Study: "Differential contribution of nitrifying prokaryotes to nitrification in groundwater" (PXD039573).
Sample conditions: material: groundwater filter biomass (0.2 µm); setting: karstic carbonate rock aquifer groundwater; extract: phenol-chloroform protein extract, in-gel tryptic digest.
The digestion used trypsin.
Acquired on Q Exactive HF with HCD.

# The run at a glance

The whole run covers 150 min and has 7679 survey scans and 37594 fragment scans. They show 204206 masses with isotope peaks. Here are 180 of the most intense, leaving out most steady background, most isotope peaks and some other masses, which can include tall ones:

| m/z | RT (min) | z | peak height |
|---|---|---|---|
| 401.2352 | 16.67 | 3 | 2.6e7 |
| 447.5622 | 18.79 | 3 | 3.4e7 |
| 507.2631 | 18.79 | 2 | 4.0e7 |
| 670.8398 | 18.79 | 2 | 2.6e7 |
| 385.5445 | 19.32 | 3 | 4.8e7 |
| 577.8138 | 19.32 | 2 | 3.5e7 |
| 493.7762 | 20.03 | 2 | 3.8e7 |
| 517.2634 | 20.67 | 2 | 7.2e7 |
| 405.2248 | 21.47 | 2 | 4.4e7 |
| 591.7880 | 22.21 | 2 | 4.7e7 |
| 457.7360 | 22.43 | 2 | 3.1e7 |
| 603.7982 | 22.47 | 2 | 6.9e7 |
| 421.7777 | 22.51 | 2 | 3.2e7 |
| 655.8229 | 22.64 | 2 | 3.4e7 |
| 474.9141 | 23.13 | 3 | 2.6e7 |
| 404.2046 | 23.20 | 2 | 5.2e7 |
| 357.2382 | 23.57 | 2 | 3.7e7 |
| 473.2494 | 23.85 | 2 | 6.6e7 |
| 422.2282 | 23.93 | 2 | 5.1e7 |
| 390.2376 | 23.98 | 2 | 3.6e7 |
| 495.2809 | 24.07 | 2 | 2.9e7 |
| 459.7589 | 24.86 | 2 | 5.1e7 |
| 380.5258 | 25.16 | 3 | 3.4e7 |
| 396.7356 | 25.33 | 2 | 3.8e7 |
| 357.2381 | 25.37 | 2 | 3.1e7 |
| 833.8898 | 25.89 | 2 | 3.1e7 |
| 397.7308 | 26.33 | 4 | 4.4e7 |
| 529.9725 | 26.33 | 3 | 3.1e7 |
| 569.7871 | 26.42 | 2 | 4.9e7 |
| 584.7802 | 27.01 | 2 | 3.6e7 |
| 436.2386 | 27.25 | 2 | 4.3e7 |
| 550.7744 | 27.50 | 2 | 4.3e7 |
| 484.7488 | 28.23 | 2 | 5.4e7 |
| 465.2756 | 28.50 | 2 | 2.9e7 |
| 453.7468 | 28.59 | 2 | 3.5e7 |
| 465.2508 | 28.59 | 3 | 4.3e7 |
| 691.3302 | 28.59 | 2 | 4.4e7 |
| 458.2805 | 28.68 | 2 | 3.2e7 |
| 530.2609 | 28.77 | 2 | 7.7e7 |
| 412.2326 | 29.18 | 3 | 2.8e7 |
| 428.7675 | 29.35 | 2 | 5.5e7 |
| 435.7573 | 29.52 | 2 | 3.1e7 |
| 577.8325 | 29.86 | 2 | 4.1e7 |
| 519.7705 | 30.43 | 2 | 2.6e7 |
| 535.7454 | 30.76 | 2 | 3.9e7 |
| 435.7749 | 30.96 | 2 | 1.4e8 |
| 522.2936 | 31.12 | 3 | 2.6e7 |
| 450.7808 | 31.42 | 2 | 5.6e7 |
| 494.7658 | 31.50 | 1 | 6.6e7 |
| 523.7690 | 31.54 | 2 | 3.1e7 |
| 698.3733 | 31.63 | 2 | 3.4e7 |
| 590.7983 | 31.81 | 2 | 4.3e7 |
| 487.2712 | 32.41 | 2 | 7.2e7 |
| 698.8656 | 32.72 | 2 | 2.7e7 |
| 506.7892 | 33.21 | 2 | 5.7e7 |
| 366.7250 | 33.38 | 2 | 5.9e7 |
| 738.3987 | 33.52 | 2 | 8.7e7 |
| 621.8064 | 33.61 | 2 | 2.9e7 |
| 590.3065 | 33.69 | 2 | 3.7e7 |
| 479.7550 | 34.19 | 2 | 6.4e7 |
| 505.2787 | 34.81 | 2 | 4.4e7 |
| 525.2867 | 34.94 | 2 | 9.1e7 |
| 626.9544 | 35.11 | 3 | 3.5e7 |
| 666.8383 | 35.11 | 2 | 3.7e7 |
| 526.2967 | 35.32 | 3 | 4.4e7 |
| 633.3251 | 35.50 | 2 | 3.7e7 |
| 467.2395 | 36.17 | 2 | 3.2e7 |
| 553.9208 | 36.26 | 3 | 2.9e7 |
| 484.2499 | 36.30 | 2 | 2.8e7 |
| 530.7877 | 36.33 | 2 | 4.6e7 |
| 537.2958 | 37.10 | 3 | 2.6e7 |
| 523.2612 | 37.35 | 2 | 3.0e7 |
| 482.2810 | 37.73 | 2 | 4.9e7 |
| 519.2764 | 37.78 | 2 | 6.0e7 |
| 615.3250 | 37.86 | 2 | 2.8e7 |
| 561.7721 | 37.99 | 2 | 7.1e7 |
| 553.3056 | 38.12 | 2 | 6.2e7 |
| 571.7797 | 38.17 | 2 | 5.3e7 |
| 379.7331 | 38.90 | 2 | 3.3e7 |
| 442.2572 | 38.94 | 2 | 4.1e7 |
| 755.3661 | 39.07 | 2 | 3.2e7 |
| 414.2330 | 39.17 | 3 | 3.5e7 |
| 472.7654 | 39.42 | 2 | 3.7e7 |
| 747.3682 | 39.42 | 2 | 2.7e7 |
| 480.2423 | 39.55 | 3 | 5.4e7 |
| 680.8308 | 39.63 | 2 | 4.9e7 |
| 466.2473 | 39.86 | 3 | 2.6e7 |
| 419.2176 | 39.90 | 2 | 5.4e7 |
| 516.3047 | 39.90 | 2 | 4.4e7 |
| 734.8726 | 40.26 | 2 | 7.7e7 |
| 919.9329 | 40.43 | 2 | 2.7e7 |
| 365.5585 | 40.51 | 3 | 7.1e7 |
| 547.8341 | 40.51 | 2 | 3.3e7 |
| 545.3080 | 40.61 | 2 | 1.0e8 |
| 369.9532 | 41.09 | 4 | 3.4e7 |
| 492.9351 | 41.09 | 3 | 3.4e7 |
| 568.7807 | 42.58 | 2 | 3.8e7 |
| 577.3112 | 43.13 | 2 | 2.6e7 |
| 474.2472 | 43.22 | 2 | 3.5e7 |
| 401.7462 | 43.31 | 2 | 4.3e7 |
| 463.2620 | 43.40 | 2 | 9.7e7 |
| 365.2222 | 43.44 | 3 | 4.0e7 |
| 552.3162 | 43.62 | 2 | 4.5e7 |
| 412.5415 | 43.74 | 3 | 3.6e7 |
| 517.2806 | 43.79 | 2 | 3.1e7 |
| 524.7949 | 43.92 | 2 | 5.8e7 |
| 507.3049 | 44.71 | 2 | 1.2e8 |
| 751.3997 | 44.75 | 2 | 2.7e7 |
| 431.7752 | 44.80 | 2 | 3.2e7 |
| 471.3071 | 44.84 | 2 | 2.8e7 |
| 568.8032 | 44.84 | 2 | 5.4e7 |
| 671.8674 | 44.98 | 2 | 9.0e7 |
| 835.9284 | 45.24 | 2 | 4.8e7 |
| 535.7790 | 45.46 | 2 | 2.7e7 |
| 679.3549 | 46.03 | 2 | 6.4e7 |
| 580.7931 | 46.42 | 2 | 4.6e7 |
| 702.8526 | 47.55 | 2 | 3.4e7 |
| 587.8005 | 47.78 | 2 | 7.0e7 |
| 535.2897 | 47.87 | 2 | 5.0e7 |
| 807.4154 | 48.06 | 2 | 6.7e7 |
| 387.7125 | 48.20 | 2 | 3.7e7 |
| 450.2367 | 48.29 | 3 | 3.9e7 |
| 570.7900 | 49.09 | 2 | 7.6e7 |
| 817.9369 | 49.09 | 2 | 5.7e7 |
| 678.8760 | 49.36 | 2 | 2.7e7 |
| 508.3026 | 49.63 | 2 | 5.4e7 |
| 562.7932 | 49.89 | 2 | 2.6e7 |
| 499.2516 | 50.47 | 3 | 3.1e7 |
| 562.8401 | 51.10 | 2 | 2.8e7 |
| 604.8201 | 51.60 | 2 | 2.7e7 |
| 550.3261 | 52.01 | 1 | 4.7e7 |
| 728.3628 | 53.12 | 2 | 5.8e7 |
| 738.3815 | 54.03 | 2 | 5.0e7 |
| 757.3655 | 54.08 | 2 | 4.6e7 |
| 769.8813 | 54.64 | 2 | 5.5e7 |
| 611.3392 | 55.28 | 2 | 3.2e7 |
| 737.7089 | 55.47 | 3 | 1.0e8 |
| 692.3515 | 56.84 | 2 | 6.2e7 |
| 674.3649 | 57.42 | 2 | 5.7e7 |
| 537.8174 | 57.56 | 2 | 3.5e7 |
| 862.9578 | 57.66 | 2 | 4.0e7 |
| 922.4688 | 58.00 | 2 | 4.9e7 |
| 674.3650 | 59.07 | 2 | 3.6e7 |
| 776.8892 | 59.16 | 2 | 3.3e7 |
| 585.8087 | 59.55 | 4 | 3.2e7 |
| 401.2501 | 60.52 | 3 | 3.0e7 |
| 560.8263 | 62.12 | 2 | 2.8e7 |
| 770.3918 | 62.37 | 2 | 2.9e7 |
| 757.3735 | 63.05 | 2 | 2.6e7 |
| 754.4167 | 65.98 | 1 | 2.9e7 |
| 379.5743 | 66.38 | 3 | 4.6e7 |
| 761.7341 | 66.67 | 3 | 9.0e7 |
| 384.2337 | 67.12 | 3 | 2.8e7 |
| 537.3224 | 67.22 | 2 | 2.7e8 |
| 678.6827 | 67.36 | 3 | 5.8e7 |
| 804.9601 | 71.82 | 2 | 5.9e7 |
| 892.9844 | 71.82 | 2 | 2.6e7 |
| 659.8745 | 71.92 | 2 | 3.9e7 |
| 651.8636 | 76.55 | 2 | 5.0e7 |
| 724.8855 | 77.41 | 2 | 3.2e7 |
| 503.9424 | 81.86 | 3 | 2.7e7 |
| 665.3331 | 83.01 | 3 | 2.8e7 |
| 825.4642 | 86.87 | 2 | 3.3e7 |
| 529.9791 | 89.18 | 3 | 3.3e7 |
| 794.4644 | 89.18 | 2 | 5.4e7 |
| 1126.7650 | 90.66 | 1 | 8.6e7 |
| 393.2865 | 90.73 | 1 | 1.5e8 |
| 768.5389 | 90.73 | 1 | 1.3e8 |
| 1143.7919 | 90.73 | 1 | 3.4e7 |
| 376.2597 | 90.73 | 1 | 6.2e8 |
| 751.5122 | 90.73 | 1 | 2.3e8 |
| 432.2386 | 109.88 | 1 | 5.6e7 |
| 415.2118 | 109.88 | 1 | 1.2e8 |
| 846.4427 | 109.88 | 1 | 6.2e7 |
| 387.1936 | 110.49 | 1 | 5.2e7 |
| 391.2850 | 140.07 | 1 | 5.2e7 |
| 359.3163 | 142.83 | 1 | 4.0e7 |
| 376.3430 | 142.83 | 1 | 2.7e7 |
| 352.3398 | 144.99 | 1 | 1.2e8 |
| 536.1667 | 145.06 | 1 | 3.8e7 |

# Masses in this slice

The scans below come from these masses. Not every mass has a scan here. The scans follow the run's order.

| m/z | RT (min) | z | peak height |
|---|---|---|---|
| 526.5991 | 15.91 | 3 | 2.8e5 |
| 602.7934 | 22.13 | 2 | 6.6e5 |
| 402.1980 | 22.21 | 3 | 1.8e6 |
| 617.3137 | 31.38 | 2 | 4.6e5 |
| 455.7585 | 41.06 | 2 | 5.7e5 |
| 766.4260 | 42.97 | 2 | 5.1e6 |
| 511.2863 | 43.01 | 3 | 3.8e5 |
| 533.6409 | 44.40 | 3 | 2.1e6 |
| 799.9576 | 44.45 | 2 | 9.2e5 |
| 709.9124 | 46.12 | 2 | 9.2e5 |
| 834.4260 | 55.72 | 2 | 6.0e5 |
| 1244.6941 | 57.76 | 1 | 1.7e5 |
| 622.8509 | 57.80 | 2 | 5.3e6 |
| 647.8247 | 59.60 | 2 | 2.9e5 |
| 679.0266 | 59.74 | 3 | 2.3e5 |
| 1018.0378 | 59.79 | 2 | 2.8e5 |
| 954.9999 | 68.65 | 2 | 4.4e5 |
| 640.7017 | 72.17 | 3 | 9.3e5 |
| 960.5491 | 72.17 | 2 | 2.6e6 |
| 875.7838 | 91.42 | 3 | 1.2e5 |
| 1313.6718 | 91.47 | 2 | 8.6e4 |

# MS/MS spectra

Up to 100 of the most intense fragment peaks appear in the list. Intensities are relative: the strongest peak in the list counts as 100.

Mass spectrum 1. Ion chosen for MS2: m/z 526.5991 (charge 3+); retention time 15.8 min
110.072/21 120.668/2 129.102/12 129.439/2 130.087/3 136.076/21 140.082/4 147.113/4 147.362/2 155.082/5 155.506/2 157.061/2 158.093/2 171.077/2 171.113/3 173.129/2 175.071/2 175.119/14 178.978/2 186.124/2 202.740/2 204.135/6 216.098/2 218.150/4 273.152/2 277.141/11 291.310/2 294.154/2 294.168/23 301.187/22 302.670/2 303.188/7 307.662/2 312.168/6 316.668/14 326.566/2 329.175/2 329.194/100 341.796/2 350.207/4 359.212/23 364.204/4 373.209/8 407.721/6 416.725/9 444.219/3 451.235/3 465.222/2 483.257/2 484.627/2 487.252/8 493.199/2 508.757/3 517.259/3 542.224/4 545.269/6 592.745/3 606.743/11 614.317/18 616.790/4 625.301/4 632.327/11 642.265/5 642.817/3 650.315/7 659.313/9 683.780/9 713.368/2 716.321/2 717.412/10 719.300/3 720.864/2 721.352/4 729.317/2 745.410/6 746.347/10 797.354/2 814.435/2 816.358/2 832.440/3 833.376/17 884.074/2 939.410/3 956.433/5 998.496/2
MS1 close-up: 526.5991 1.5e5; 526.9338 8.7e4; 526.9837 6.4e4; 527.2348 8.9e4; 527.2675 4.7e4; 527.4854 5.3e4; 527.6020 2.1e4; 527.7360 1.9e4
Matched peaks: y(1)+ +R = 175.119, y(3)+ +PG = 329.194, y(4)+ +D = 444.219, y(5)+ +T = 545.269, y(6)+ +N = 659.313, y(7)+ +S = 746.347, y(8)+ +S = 833.376, y(13)++ = 642.817, y(14)++ +R = 720.864, b(2)+ +HR = 294.168, b(5)++ +PPG = 273.152, b(6)+ +S = 632.327, b(6)++ = 316.668, b(7)+ +I = 745.410, b(7)++ = 373.209, b(8)+ +S = 832.440, b(8)++ = 416.725, b(10)++ +SN = 517.259, b(12)++ +TD = 625.301, y(1)-NH3+ = 158.093, y(3)-NH3+ = 312.168, y(7)-NH3+ = 729.317, y(8)-NH3+ = 816.358, y(9)-NH3++ = 465.222, b(2)-NH3+ = 277.141, b(6)-H2O+ = 614.317, b(6)-H2O++ = 307.662, b(7)-H2O++ = 364.204, b(8)-H2O+ = 814.435, b(8)-H2O++ = 407.721, b(9)-H2O++ = 451.235, b(10)-NH3++ = 508.757, b(12)-NH3++ = 616.790, a(7)+ = 717.412, int PG = 155.082, int SS-H2O = 157.061, int SS = 175.071, int NT = 216.098, H immonium = 110.072
Hits:
  HRPPGSISSNTDPGR 0.75
  something else 0.25

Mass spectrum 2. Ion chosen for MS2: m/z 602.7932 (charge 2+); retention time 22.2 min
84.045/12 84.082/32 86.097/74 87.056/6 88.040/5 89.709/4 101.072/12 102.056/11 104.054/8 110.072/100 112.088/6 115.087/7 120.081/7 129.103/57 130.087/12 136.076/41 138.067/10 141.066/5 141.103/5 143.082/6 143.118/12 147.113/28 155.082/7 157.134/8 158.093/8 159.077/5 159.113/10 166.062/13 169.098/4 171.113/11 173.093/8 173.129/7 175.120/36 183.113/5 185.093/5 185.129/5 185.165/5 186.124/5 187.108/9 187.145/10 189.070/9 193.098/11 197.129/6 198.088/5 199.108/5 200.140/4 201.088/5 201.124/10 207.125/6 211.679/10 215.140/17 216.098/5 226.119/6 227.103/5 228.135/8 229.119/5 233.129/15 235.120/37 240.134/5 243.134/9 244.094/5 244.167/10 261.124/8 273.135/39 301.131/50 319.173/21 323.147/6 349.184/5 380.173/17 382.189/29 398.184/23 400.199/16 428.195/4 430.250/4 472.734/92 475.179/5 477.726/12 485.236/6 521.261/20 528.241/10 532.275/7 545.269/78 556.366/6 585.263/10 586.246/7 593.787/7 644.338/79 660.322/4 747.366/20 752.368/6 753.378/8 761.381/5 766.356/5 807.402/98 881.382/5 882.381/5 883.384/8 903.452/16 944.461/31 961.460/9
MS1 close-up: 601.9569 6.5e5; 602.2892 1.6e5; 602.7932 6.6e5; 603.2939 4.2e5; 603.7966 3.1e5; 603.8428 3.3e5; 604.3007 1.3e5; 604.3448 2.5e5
Matched peaks: y(1)+ +R = 175.120, y(3)+ +GS = 319.173, y(5)+ +PE = 545.269, y(5)++ = 273.135, y(6)+ +V = 644.338, y(7)+ +Y = 807.402, y(8)+ +H = 944.461, y(8)++ = 472.734, y(9)++ +P = 521.261, b(2)+ +YP = 261.124, b(3)+ +H = 398.184, b(5)+ +YV = 660.322, y(1)-NH3+ = 158.093, y(5)-NH3+ = 528.241, b(3)-H2O+ = 380.173, a(2)+ = 233.129, prec-H2O++ = 593.787, int VP = 197.129, int PE-CO = 199.108, int PH-CO = 207.125, int PE = 227.103, int PH = 235.120, int HY = 301.131, int HYV = 400.199, E-H2O immonium = 84.045, E immonium = 102.056, H immonium = 110.072, R-NH3 immonium = 112.088, Y immonium = 136.076
Hits:
  YPHYVPEGSR 0.99

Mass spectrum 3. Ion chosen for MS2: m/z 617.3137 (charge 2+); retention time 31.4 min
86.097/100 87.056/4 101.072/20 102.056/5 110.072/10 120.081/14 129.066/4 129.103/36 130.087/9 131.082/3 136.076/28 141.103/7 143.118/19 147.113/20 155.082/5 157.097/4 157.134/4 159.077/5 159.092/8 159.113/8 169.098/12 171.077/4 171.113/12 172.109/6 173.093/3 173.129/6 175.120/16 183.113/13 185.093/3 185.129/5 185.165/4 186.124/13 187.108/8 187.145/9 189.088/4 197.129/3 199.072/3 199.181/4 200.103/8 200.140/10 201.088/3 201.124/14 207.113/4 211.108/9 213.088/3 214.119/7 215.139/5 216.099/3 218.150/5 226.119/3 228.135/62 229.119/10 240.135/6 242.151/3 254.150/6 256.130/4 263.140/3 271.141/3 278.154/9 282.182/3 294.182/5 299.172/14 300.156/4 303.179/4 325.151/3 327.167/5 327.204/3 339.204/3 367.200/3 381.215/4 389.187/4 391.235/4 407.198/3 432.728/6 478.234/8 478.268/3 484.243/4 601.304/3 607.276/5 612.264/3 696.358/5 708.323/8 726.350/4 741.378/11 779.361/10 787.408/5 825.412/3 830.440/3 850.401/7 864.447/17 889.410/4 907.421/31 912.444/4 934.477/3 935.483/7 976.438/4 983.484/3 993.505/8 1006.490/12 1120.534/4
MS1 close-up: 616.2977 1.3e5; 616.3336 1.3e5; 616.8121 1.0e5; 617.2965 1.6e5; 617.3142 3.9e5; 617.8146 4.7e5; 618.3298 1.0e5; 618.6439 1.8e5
Matched peaks: y(1)+ +K = 147.113, y(2)+ +M = 278.154, y(3)+ +E = 407.198, y(4)+ +A = 478.234, y(5)+ +E = 607.276, y(6)+ +T = 708.323, y(7)+ +A = 779.361, y(8)+ +A = 850.401, y(9)+ +G = 907.421, y(10)+ +V = 1006.490, y(11)+ +N = 1120.534, b(2)+ +IN = 228.135, b(3)+ +V = 327.204, y(1)-H2O+ = 129.103, y(1)-NH3+ = 130.087, y(3)-H2O+ = 389.187, y(9)-H2O+ = 889.410, b(2)-NH3+ = 211.108, b(4)-NH3+ = 367.200, a(2)+ = 200.140, int GAA = 200.103, int NVG = 271.141, int VGAA = 299.172, L/I immonium = 86.097, N immonium = 87.056, E immonium = 102.056
Hits:
  INVGAATEAEMK 0.99

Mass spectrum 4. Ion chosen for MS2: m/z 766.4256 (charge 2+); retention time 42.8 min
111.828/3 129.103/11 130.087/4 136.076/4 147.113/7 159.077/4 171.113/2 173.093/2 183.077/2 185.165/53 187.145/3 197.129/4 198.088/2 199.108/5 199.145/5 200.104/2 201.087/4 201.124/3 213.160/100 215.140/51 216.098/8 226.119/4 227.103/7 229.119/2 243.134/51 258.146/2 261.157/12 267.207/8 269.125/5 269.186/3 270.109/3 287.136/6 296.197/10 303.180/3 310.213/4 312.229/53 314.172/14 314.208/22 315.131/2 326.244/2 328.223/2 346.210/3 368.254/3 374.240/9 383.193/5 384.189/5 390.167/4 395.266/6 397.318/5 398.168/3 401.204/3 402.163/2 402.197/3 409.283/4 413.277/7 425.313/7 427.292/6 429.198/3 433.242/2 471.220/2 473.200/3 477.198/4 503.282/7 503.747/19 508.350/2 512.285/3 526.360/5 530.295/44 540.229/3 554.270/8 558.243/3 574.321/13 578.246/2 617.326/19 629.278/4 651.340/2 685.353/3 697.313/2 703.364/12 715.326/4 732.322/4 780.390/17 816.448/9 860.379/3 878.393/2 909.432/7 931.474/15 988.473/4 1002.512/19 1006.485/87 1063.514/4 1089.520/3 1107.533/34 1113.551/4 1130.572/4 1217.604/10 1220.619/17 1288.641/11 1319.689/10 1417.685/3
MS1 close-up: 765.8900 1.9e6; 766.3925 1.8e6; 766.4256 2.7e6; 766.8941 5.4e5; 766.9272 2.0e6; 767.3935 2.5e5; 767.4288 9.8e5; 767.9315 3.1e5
Matched peaks: y(1)+ +K = 147.113, y(3)+ +AQ = 346.210, y(4)+ +S = 433.242, y(5)+ +P = 530.295, y(6)+ +S = 617.326, y(7)+ +Y = 780.390, y(8)+ +E = 909.432, y(9)+ +P = 1006.485, y(9)++ = 503.747, y(10)+ +T = 1107.533, y(10)++ = 554.270, y(11)+ +I = 1220.619, y(12)+ +V = 1319.689, b(2)+ +LV = 213.160, b(3)+ +V = 312.229, b(4)+ +I = 425.313, b(5)+ +T = 526.360, y(1)-H2O+ = 129.103, y(1)-NH3+ = 130.087, y(2)-NH3+ = 258.146, y(5)-H2O+ = 512.285, y(9)-H2O+ = 988.473, y(10)-H2O+ = 1089.520, y(12)-H2O++ = 651.340, b(5)-H2O+ = 508.350, a(2)+ = 185.165, a(4)+ = 397.318, int SA = 159.077, int TP-CO = 171.113, int IT-CO = 187.145, int IT-H2O = 197.129, int TP = 199.108, int VV = 199.145, int AQ = 200.104, int IT = 215.140, int PE = 227.103, int SAQ-H2O = 269.125, int SAQ = 287.136, int VIT-H2O = 296.197, int VIT = 314.208, int PSAQ = 384.189, int PEY = 390.167, int VVIT = 413.277, int PEYS = 477.198, Y immonium = 136.076
Hits:
  LVVITPEYSPSAQK 0.99

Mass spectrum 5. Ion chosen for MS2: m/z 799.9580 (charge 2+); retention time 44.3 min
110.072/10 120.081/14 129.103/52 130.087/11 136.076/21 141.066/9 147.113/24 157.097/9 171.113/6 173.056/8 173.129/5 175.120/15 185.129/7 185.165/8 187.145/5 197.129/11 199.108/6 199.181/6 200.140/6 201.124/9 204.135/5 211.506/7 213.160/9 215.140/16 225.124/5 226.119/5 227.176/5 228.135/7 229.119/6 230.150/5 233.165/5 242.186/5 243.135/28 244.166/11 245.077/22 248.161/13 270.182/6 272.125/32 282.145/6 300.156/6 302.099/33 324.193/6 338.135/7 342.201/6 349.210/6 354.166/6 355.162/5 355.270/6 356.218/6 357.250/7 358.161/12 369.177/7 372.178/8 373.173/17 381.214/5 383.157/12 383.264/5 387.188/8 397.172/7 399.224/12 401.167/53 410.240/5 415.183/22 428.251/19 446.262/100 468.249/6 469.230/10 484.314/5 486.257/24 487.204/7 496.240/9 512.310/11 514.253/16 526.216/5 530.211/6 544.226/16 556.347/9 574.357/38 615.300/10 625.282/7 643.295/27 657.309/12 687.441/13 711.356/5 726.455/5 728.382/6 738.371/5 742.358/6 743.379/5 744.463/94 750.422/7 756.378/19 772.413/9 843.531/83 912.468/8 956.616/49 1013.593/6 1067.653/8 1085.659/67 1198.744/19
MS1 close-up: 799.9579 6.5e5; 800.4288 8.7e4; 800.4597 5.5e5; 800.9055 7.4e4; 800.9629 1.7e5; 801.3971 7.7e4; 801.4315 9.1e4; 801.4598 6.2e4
Matched peaks: y(1)+ +K = 147.113, y(2)+ +T = 248.161, y(3)+ +T = 349.210, y(4)+ +P = 446.262, y(5)+ +K = 574.357, y(6)+ +L = 687.441, y(7)+ +G = 744.463, y(8)+ +V = 843.531, y(9)+ +I = 956.616, y(10)+ +E = 1085.659, y(11)+ +I = 1198.744, y(14)++ +GED = 750.422, b(2)+ +VG = 157.097, b(4)+ +ED = 401.167, b(5)+ +I = 514.253, b(6)+ +E = 643.295, b(7)+ +I = 756.378, b(9)+ +VG = 912.468, y(1)-NH3+ = 130.087, y(2)-H2O+ = 230.150, y(4)-H2O+ = 428.251, y(5)-H2O+ = 556.347, y(7)-H2O+ = 726.455, y(10)-H2O+ = 1067.653, b(4)-H2O+ = 383.157, b(5)-H2O+ = 496.240, b(6)-H2O+ = 625.282, b(7)-H2O+ = 738.371, a(2)+ = 129.103, a(4)+ = 373.173, a(5)+ = 486.257, a(6)+ = 615.300, a(7)+ = 728.382, int GL = 171.113, int IV-CO = 185.165, int PT = 199.108, int DI-CO = 201.124, int IV = 213.160, int IE-CO = 215.140, int IE-H2O = 225.124, int DI = 229.119, int LK = 242.186, int IE = 243.135, int ED = 245.077, int IVG = 270.182, int PTT-H2O = 282.145, int PTT = 300.156, int GED = 302.099, int EIV-H2O = 324.193, int EIV = 342.201, int IEI = 356.218, int EDI = 358.161, int IVGL = 383.264, int EIVG = 399.224, int GEDI = 415.183, int EDIE = 487.204
Hits:
  VGEDIEIVGLKPTTK 0.98

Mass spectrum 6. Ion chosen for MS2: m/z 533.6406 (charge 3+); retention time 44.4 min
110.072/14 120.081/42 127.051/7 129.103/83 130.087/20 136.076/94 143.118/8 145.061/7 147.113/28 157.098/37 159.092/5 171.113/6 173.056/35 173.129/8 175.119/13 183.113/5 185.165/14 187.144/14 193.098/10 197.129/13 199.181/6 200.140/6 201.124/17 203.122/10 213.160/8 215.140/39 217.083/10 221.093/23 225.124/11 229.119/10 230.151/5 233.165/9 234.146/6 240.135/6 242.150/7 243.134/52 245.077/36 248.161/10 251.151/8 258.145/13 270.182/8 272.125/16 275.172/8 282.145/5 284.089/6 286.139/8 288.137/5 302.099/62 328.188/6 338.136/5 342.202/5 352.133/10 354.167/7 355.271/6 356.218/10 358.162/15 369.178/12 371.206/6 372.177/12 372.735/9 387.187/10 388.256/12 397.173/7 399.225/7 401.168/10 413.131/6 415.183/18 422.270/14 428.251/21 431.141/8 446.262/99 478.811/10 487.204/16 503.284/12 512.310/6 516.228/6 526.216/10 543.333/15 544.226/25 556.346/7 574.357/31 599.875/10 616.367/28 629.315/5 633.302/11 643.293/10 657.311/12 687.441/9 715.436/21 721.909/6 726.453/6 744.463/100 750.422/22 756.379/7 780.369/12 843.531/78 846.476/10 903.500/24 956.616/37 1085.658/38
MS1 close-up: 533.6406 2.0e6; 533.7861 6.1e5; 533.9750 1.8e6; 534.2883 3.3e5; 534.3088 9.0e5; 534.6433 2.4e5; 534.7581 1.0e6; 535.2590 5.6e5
Same neutral mass as scan 5, at another charge and at about the same time. Shared peaks include that scan's y(4)+, y(5)+, y(6)+, y(7)+, y(8)+, y(9)+, y(10)+ and y(14)++.
Matched peaks: y(1)+ +K = 147.113, y(2)+ +T = 248.161, y(4)+ +PT = 446.262, y(5)+ +K = 574.357, y(6)+ +L = 687.441, y(7)+ +G = 744.463, y(7)++ = 372.735, y(8)+ +V = 843.531, y(8)++ = 422.270, y(9)+ +I = 956.616, y(9)++ = 478.811, y(10)+ +E = 1085.658, y(10)++ = 543.333, y(11)++ +I = 599.875, y(13)++ +ED = 721.909, y(14)++ +G = 750.422, b(2)+ +VG = 157.098, b(3)+ +E = 286.139, b(4)+ +D = 401.168, b(6)+ +IE = 643.293, b(7)+ +I = 756.379, y(1)-NH3+ = 130.087, y(2)-H2O+ = 230.151, y(4)-H2O+ = 428.251, y(5)-H2O+ = 556.346, y(7)-H2O+ = 726.453, a(2)+ = 129.103, a(3)+ = 258.145, int GL-CO = 143.118, int GL = 171.113, int IV-CO = 185.165, int DI-CO = 201.124, int IV = 213.160, int IE-CO = 215.140, int ED-CO = 217.083, int IE-H2O = 225.124, int DI = 229.119, int IE = 243.134, int ED = 245.077, int IVG = 270.182, int GED-H2O = 284.089, int GED = 302.099, int EIV = 342.202, int IEI = 356.218, int EDI = 358.162, int EIVG = 399.225, int GEDI = 415.183, int EDIE = 487.204
Hits:
  VGEDIEIVGLKPTTK 0.99

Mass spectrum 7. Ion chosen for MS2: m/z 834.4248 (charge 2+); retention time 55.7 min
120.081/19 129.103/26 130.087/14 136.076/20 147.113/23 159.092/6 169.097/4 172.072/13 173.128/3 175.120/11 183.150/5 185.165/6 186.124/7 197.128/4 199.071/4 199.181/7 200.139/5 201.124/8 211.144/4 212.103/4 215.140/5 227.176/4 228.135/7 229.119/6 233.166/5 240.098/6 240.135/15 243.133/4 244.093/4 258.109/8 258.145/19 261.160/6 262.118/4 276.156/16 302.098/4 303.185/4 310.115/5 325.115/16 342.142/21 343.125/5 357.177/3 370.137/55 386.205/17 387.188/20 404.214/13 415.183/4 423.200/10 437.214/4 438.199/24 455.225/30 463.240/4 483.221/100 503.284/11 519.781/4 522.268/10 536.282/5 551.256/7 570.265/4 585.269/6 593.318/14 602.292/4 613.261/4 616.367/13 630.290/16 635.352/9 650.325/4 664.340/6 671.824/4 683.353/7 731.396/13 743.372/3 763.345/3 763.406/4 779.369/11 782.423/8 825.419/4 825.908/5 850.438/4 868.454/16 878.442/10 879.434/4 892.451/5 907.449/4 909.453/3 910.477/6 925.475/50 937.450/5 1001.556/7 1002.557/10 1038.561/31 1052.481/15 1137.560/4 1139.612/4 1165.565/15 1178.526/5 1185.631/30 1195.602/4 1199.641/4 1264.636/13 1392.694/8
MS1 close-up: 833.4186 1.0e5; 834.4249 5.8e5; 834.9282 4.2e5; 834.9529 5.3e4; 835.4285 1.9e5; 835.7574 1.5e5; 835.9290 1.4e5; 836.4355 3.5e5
Matched peaks: y(1)+ +K = 147.113, y(2)+ +E = 276.156, y(3)+ +Q = 404.214, y(4)+ +V = 503.284, y(5)+ +L = 616.367, y(6)+ +D = 731.396, y(7)+ +H = 868.454, y(8)+ +G = 925.475, y(8)++ = 463.240, y(9)+ +L = 1038.561, y(9)++ = 519.781, y(10)+ +F = 1185.631, y(10)++ = 593.318, b(2)+ +[Gln->pyro-Glu]-QS = 199.071, b(4)+ +GN = 370.137, b(5)+ +I = 483.221, b(6)+ +F = 630.290, b(7)+ +L = 743.372, b(9)+ +GH = 937.450, b(10)+ +D = 1052.481, b(11)+ +L = 1165.565, b(12)+ +V = 1264.636, b(13)+ +Q = 1392.694, y(1)-H2O+ = 129.103, y(1)-NH3+ = 130.087, y(2)-H2O+ = 258.145, y(3)-H2O+ = 386.205, y(3)-NH3+ = 387.188, y(7)-H2O+ = 850.438, b(6)-NH3+ = 613.261, a(4)+ = 342.142, a(5)+ = 455.225, a(6)+ = 602.292, prec-H2O++ = 825.419, prec-NH3++ = 825.908, int GN = 172.072, int NI-CO = 200.139, int DL-CO = 201.124, int NI = 228.135, int DL = 229.119, int IF-CO = 233.166, int QE-H2O = 240.098, int QE = 258.109, int IF = 261.160, int GHD = 310.115, int VQE = 357.177, int LGHD = 423.200, F immonium = 120.081
Hits:
  [Gln->pyro-Glu]-QSGNIFLGHDLVQEK 0.99

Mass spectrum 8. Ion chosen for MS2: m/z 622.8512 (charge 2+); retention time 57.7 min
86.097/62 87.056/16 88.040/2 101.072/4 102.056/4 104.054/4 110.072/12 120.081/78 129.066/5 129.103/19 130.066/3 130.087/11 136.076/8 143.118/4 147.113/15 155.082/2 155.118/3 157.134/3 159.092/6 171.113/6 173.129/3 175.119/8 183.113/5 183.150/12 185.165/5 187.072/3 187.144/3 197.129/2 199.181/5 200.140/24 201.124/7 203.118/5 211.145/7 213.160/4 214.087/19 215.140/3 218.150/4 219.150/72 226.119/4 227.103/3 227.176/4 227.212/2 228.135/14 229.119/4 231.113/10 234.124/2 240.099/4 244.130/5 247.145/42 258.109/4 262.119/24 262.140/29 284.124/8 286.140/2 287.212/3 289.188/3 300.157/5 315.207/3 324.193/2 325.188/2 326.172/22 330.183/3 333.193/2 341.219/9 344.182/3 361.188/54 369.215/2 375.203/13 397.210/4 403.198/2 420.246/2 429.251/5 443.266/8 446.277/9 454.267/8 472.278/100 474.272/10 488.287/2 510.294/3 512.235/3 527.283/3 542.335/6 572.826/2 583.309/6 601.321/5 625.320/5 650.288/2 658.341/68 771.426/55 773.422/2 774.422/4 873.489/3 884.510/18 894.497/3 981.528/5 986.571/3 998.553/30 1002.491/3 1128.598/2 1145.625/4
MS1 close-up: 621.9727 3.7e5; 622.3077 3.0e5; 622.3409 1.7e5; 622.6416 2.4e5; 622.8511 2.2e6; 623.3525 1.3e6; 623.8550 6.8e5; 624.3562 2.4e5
Matched peaks: y(1)+ +K = 147.113, y(2)+ +D = 262.140, y(4)+ +PI = 472.278, y(5)+ +E = 601.321, y(6)+ +G = 658.341, y(7)+ +L = 771.426, y(8)+ +L = 884.510, y(9)+ +N = 998.553, y(10)+ +F = 1145.625, b(2)+ +VF = 247.145, b(3)+ +N = 361.188, b(4)+ +L = 474.272, b(7)+ +LGE = 773.422, y(1)-H2O+ = 129.103, y(1)-NH3+ = 130.087, y(2)-H2O+ = 244.130, y(4)-H2O+ = 454.267, y(5)-H2O+ = 583.309, y(9)-NH3+ = 981.528, y(10)-NH3+ = 1128.598, a(2)+ = 219.150, a(3)+ = 333.193, a(4)+ = 446.277, int LG-CO = 143.118, int LG = 171.113, int PI-CO = 183.150, int GE = 187.072, int LL-CO = 199.181, int NL-CO = 200.140, int ID-CO = 201.124, int PI = 211.145, int EP = 227.103, int LL = 227.176, int NL = 228.135, int ID = 229.119, int FN-CO = 234.124, int FN = 262.119, int GEP = 284.124, int LGE = 300.157, int PID = 326.172, int NLL = 341.219, int FNL = 375.203, int LGEP = 397.210, int FNLL = 488.287, L/I immonium = 86.097, N immonium = 87.056, D immonium = 88.040, E immonium = 102.056, F immonium = 120.081
Hits:
  VFNLLGEPIDK 0.99

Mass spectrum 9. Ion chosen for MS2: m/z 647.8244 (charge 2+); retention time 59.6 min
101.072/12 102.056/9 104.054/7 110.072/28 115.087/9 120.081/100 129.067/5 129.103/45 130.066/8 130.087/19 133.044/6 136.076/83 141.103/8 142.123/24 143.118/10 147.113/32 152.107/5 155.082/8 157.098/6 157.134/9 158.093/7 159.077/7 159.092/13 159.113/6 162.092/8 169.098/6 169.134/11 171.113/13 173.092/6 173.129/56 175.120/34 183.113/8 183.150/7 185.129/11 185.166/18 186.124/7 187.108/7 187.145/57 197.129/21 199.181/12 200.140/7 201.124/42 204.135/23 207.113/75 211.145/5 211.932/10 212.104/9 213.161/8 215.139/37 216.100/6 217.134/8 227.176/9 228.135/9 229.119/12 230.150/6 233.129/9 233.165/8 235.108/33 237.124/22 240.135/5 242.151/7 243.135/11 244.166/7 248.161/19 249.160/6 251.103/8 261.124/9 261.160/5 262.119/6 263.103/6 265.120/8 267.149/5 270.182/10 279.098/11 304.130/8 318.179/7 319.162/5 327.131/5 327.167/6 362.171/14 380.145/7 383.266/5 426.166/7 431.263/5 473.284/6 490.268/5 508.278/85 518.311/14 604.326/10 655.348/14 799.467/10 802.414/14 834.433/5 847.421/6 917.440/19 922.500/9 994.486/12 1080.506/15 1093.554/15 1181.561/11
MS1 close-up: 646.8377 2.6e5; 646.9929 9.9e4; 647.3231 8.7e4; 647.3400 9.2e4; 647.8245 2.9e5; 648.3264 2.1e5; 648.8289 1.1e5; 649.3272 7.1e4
Matched peaks: y(1)+ +K = 147.113, y(2)+ +T = 248.161, y(4)+ +PY = 508.278, y(5)+ +F = 655.348, y(6)+ +F = 802.414, y(7)+ +D = 917.440, y(8)+ +Y = 1080.506, y(9)+ +T = 1181.561, b(2)+ +IT = 215.139, y(1)-H2O+ = 129.103, y(1)-NH3+ = 130.087, y(2)-H2O+ = 230.150, y(4)-H2O+ = 490.268, b(2)-H2O+ = 197.129, a(2)+ = 187.145, int PYT = 362.171, int TYD = 380.145, int YDF = 426.166, F immonium = 120.081, Y immonium = 136.076
Hits:
  ITYDFFPYTK 0.99

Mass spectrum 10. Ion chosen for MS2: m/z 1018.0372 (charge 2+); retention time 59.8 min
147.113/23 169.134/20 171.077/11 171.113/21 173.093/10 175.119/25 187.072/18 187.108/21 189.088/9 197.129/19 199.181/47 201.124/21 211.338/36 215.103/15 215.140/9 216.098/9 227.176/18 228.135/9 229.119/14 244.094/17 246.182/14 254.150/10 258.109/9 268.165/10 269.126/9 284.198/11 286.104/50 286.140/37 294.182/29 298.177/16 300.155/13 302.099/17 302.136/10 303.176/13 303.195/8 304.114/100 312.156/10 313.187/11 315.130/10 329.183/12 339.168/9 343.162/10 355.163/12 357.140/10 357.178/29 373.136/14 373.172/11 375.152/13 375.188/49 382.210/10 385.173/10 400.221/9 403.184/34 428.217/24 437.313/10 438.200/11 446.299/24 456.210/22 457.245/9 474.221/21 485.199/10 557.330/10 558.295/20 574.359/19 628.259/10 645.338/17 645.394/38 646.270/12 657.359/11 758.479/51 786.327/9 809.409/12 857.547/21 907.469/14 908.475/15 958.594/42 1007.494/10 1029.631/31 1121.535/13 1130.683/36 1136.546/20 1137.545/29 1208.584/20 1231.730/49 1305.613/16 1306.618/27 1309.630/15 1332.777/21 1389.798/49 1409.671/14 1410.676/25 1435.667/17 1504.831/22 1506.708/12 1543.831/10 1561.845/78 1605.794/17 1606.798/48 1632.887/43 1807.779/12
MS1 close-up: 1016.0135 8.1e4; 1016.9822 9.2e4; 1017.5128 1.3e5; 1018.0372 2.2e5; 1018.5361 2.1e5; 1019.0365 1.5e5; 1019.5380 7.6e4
Matched peaks: y(1)+ +K = 147.113, y(2)+ +V = 246.182, y(4)+ +SI = 446.299, y(5)+ +Q = 574.359, y(6)+ +A = 645.394, y(7)+ +L = 758.479, y(8)+ +V = 857.547, y(9)+ +T = 958.594, y(10)+ +A = 1029.631, y(11)+ +T = 1130.683, y(12)+ +T = 1231.730, y(13)+ +T = 1332.777, y(14)+ +G = 1389.798, y(15)+ +D = 1504.831, y(16)+ +G = 1561.845, y(17)+ +A = 1632.887, b(2)+ +TS = 189.088, b(3)+ +D = 304.114, b(4)+ +V = 403.184, b(5)+ +A = 474.221, b(7)+ +GD = 646.270, y(5)-NH3+ = 557.330, y(16)-H2O+ = 1543.831, b(2)-H2O+ = 171.077, b(3)-H2O+ = 286.104, b(4)-H2O+ = 385.173, b(5)-H2O+ = 456.210, b(7)-H2O+ = 628.259, b(9)-H2O+ = 786.327, a(4)+ = 375.188, int VA = 171.113, int TA = 173.093, int DV-CO = 187.108, int TV = 201.124, int DV = 215.103, int QS = 216.098, int VAG = 228.135, int AGD = 244.094, int VLA = 284.198, int DVA = 286.140, int SDV = 302.136, int LAQ = 313.187, int QSI = 329.183, int DVAG = 343.162, int SDVA = 373.172, int DGTT = 375.152, int LAQS = 400.221
Hits:
  TSDVAGDGTTTATVLAQSIVK 0.99

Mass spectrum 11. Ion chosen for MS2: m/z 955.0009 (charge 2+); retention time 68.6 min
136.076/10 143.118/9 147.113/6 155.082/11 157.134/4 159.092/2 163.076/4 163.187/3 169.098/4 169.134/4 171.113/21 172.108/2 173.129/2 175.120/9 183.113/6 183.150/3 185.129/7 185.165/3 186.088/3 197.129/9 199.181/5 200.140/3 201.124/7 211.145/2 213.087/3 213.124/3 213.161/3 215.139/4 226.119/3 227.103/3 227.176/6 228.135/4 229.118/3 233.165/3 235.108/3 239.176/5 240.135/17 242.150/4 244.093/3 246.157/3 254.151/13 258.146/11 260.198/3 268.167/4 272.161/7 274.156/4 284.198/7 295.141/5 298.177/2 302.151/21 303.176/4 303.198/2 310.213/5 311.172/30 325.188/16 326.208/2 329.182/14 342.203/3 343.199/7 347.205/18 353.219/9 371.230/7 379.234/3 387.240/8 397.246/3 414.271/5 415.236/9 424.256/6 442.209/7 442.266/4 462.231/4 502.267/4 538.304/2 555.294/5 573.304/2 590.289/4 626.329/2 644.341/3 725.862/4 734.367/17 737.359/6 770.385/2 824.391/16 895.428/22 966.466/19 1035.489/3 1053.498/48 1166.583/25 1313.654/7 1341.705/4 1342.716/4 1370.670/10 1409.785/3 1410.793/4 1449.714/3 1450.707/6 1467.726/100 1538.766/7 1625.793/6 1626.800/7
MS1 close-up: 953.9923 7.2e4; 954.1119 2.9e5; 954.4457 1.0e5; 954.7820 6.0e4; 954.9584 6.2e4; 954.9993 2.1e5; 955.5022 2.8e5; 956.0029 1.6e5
Matched peaks: y(1)+ +R = 175.120, y(2)+ +A = 246.157, y(3)+ +T = 347.205, y(4)+ +D = 462.231, y(5)+ +Q = 590.289, y(6)+ +F = 737.359, y(7)+ +S = 824.391, y(8)+ +A = 895.428, y(9)+ +A = 966.466, y(10)+ +S = 1053.498, y(11)+ +L = 1166.583, y(12)+ +F = 1313.654, y(13)+ +G = 1370.670, y(14)+ +P = 1467.726, y(14)++ = 734.367, y(15)+ +A = 1538.766, y(16)+ +S = 1625.793, b(2)+ +VA = 171.113, b(3)+ +L = 284.198, b(4)+ +S = 371.230, b(5)+ +A = 442.266, y(10)-H2O+ = 1035.489, y(14)-H2O+ = 1449.714, y(14)-NH3+ = 1450.707, b(4)-H2O+ = 353.219, b(5)-H2O+ = 424.256, a(2)+ = 143.118, a(5)+ = 414.271, int PG = 155.082, int AL-CO = 157.134, int AP = 169.098, int LS-CO = 173.129, int LS-H2O = 183.113, int AL = 185.129, int LS = 201.124, int APG = 226.119, int SF = 235.108, int QD = 244.093, int ALS-H2O = 254.151, int ALS = 272.161, int PGF = 302.151, int ALSA = 343.199, int PGFL = 415.236, int PGFLS = 502.267, int PGFLSA = 573.304, y(16)+ 13C = 1626.800
Hits:
  VALSAPGFLSAASFQDTAR 0.99

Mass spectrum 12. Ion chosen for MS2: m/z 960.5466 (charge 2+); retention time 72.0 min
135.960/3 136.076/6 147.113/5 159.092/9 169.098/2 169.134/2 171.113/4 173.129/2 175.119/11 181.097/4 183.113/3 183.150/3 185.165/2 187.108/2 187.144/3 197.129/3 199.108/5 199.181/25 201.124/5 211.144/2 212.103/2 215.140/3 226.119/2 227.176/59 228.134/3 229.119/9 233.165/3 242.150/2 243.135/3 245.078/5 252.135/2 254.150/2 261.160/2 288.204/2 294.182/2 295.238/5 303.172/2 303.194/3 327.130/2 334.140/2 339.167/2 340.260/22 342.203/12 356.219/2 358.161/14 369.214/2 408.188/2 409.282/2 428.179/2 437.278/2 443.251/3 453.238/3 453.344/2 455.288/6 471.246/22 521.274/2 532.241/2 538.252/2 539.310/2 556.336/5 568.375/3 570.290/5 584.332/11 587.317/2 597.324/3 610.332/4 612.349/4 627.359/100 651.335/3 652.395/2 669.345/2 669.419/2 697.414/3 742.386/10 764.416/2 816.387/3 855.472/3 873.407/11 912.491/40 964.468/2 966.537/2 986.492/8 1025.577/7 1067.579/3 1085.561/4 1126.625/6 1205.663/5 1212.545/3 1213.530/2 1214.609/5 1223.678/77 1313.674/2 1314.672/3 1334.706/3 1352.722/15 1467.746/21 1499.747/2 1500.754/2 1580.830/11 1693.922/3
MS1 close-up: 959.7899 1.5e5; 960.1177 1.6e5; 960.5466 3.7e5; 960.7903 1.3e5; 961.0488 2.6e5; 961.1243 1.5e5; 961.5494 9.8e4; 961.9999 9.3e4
Matched peaks: y(1)+ +R = 175.119, y(2)+ +I = 288.204, y(5)+ +PNQ = 627.359, y(6)+ +D = 742.386, y(7)+ +L = 855.472, y(8)+ +G = 912.491, y(9)+ +I = 1025.577, y(10)+ +T = 1126.625, y(11)+ +P = 1223.678, y(11)++ = 612.349, y(12)+ +E = 1352.722, y(13)+ +D = 1467.746, y(14)+ +L = 1580.830, y(15)+ +I = 1693.922, b(2)+ +IL = 227.176, b(3)+ +I = 340.260, b(4)+ +L = 453.344, b(5)+ +D = 568.375, b(6)+ +E = 697.414, y(5)-NH3+ = 610.332, y(11)-H2O+ = 1205.663, y(12)-H2O+ = 1334.706, a(2)+ = 199.181, a(6)+ = 669.419, int IG = 171.113, int PT-H2O = 181.097, int TI-CO = 187.144, int TI-H2O = 197.129, int PT = 199.108, int LD-CO = 201.124, int PN = 212.103, int TI = 215.140, int LD = 229.119, int QI = 242.150, int DE = 245.078, int DPN = 327.130, int ILD = 342.203, int LDE = 358.161, int PTIG = 369.214, int LILD = 455.288, int ILDE = 471.246, int PTIGLD = 597.324
Hits:
  ILILDEPTIGLDPNQIR 0.99

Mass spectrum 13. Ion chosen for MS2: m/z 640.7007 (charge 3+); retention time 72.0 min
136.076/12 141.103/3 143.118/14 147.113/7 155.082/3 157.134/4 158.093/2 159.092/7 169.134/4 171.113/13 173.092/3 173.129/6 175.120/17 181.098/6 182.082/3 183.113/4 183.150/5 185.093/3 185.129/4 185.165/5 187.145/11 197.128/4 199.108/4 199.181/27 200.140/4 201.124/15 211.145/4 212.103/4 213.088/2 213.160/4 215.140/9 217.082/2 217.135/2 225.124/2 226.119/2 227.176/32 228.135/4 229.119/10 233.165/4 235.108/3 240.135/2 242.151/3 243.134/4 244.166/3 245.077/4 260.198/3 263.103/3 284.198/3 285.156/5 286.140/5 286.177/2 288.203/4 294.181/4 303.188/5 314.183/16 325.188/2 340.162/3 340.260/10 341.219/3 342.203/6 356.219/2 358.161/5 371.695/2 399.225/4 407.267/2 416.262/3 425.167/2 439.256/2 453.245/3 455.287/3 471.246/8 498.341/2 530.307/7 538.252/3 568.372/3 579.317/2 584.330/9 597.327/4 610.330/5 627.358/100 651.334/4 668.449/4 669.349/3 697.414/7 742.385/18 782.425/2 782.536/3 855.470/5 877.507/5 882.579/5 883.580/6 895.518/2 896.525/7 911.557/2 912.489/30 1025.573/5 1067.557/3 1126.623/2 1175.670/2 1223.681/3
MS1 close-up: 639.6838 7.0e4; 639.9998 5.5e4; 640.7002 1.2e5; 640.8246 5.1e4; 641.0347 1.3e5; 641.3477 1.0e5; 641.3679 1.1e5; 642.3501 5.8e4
Same neutral mass as scan 12, in a different charge state and at about the same time. The peaks in common include scan 12's y(2)+, y(5)+, y(6)+, y(7)+, y(8)+, y(9)+, y(10)+ and y(11)+.
Matched peaks: y(1)+ +R = 175.120, y(2)+ +I = 288.203, y(3)+ +Q = 416.262, y(4)+ +N = 530.307, y(5)+ +P = 627.358, y(5)++ = 314.183, y(6)+ +D = 742.385, y(6)++ = 371.695, y(7)+ +L = 855.470, y(8)+ +G = 912.489, y(9)+ +I = 1025.573, y(10)+ +T = 1126.623, y(11)+ +P = 1223.681, b(2)+ +IL = 227.176, b(3)+ +I = 340.260, b(5)+ +LD = 568.372, b(6)+ +E = 697.414, b(8)+ +PT = 895.518, y(1)-NH3+ = 158.093, y(5)-NH3+ = 610.330, b(8)-H2O+ = 877.507, a(2)+ = 199.181, int IG-CO = 143.118, int IG = 171.113, int PT-H2O = 181.098, int DP-CO = 185.093, int TI-CO = 187.145, int TI-H2O = 197.128, int PT = 199.108, int LD-CO = 201.124, int PN = 212.103, int DP = 213.088, int TI = 215.140, int DE-CO = 217.082, int LD = 229.119, int QI = 242.151, int DE = 245.077, int IGL = 284.198, int GLD = 286.140, int PNQ = 340.162, int ILD = 342.203, int LDE = 358.161, int IGLD = 399.225, int PNQI = 453.245, int LILD = 455.287, int ILDE = 471.246, int PTIGLD = 597.327
Hits:
  ILILDEPTIGLDPNQIR 0.99

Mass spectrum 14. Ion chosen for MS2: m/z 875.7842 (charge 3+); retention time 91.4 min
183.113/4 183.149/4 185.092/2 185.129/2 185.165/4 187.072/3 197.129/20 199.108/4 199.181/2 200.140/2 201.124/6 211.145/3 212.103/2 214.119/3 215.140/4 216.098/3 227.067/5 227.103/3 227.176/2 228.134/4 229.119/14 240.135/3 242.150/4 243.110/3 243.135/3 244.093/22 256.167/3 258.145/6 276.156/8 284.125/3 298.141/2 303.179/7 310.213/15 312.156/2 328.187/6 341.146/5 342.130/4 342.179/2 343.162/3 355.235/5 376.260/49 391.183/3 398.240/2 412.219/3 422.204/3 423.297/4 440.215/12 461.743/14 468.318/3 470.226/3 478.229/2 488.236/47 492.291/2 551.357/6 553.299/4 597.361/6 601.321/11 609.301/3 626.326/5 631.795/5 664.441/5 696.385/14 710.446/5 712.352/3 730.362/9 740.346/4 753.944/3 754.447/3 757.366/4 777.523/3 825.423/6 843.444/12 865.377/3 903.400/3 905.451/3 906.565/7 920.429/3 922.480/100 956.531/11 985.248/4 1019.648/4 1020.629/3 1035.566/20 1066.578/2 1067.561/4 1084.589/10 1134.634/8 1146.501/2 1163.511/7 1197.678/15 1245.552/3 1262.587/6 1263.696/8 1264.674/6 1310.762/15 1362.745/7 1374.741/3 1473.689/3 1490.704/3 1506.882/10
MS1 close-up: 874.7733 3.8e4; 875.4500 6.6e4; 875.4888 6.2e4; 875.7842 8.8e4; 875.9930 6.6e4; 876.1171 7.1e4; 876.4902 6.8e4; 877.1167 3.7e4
Matched peaks: y(4)+ = 492.291, y(6)+ +GF = 696.385, y(7)+ +E = 825.423, y(8)+ +P = 922.480, y(8)++ = 461.743, y(9)+ +L = 1035.566, y(10)+ +V = 1134.634, y(12)+ +VE = 1362.745, b(2)+ +VN = 214.119, b(3)+ +Q = 342.179, b(6)+ +NGL = 626.326, b(7)+ +M = 757.366, b(8)+ +Y = 920.429, b(11)+ +GEG = 1163.511, b(12)+ +V = 1262.587, b(14)+ +VE = 1490.704, y(8)-NH3+ = 905.451, b(6)-NH3+ = 609.301, b(7)-NH3+ = 740.346, b(8)-NH3+ = 903.400, b(11)-NH3+ = 1146.501, b(12)-NH3+ = 1245.552, int GEG = 244.093, int GVV = 256.167, int PEG = 284.125, int VLP = 310.213, int VVE = 328.187, int GEGV = 343.162
Hits:
  VNQNGLMYGEGVVEVLPEGFGFLR isolated at M+1 0.99

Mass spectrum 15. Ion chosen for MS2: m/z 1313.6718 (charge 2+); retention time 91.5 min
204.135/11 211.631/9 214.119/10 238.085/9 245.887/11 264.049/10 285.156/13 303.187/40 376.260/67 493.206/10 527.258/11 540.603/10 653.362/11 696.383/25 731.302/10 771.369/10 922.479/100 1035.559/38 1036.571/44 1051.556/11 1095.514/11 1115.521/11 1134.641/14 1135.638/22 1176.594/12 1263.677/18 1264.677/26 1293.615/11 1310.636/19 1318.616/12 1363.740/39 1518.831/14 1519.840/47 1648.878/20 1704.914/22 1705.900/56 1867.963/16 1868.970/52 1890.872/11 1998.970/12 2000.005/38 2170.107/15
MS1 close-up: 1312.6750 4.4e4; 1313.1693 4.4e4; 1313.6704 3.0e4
Matched peaks: y(6)+ = 696.383, y(8)+ +PE = 922.479, y(9)+ +L = 1035.559, y(10)+ +V = 1134.641, y(11)+ +E = 1263.677, y(14)+ +GVV = 1518.831, y(16)+ +GE = 1704.914, y(17)+ +Y = 1867.963, b(2)+ +VN = 214.119, int NGL = 285.156, y(9)+ 13C = 1036.571, y(10)+ 13C = 1135.638, y(11)+ 13C = 1264.677, y(14)+ 13C = 1519.840, y(17)+ 13C = 1868.970
Hits:
  VNQNGLMYGEGVVEVLPEGFGFLR isolated at M+2 0.80
  VNQN[Deamidated]GLMYGEGVVEVLPEGFGFLR isolated at M+1 0.05

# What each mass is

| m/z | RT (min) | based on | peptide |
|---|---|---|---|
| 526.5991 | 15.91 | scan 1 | HRPPGSISSNTDPGR (uncertain) |
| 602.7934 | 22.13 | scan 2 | YPHYVPEGSR |
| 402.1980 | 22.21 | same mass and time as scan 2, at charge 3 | YPHYVPEGSR |
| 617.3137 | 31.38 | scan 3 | INVGAATEAEMK |
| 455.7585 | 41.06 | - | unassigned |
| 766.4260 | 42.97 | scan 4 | LVVITPEYSPSAQK |
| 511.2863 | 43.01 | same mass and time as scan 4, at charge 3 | LVVITPEYSPSAQK |
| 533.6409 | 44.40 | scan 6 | VGEDIEIVGLKPTTK |
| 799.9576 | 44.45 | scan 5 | VGEDIEIVGLKPTTK |
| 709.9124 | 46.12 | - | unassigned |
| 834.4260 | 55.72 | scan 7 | [Gln->pyro-Glu]-QSGNIFLGHDLVQEK |
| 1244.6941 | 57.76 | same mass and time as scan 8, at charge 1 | VFNLLGEPIDK |
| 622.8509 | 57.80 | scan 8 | VFNLLGEPIDK |
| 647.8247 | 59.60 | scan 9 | ITYDFFPYTK |
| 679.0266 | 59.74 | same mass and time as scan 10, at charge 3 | TSDVAGDGTTTATVLAQSIVK |
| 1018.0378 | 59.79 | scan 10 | TSDVAGDGTTTATVLAQSIVK |
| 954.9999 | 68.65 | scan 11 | VALSAPGFLSAASFQDTAR |
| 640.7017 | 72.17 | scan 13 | ILILDEPTIGLDPNQIR |
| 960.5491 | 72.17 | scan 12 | ILILDEPTIGLDPNQIR |
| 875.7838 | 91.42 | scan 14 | VNQNGLMYGEGVVEVLPEGFGFLR isolated at M+1 |
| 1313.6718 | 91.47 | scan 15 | VNQNGLMYGEGVVEVLPEGFGFLR isolated at M+2 (uncertain) |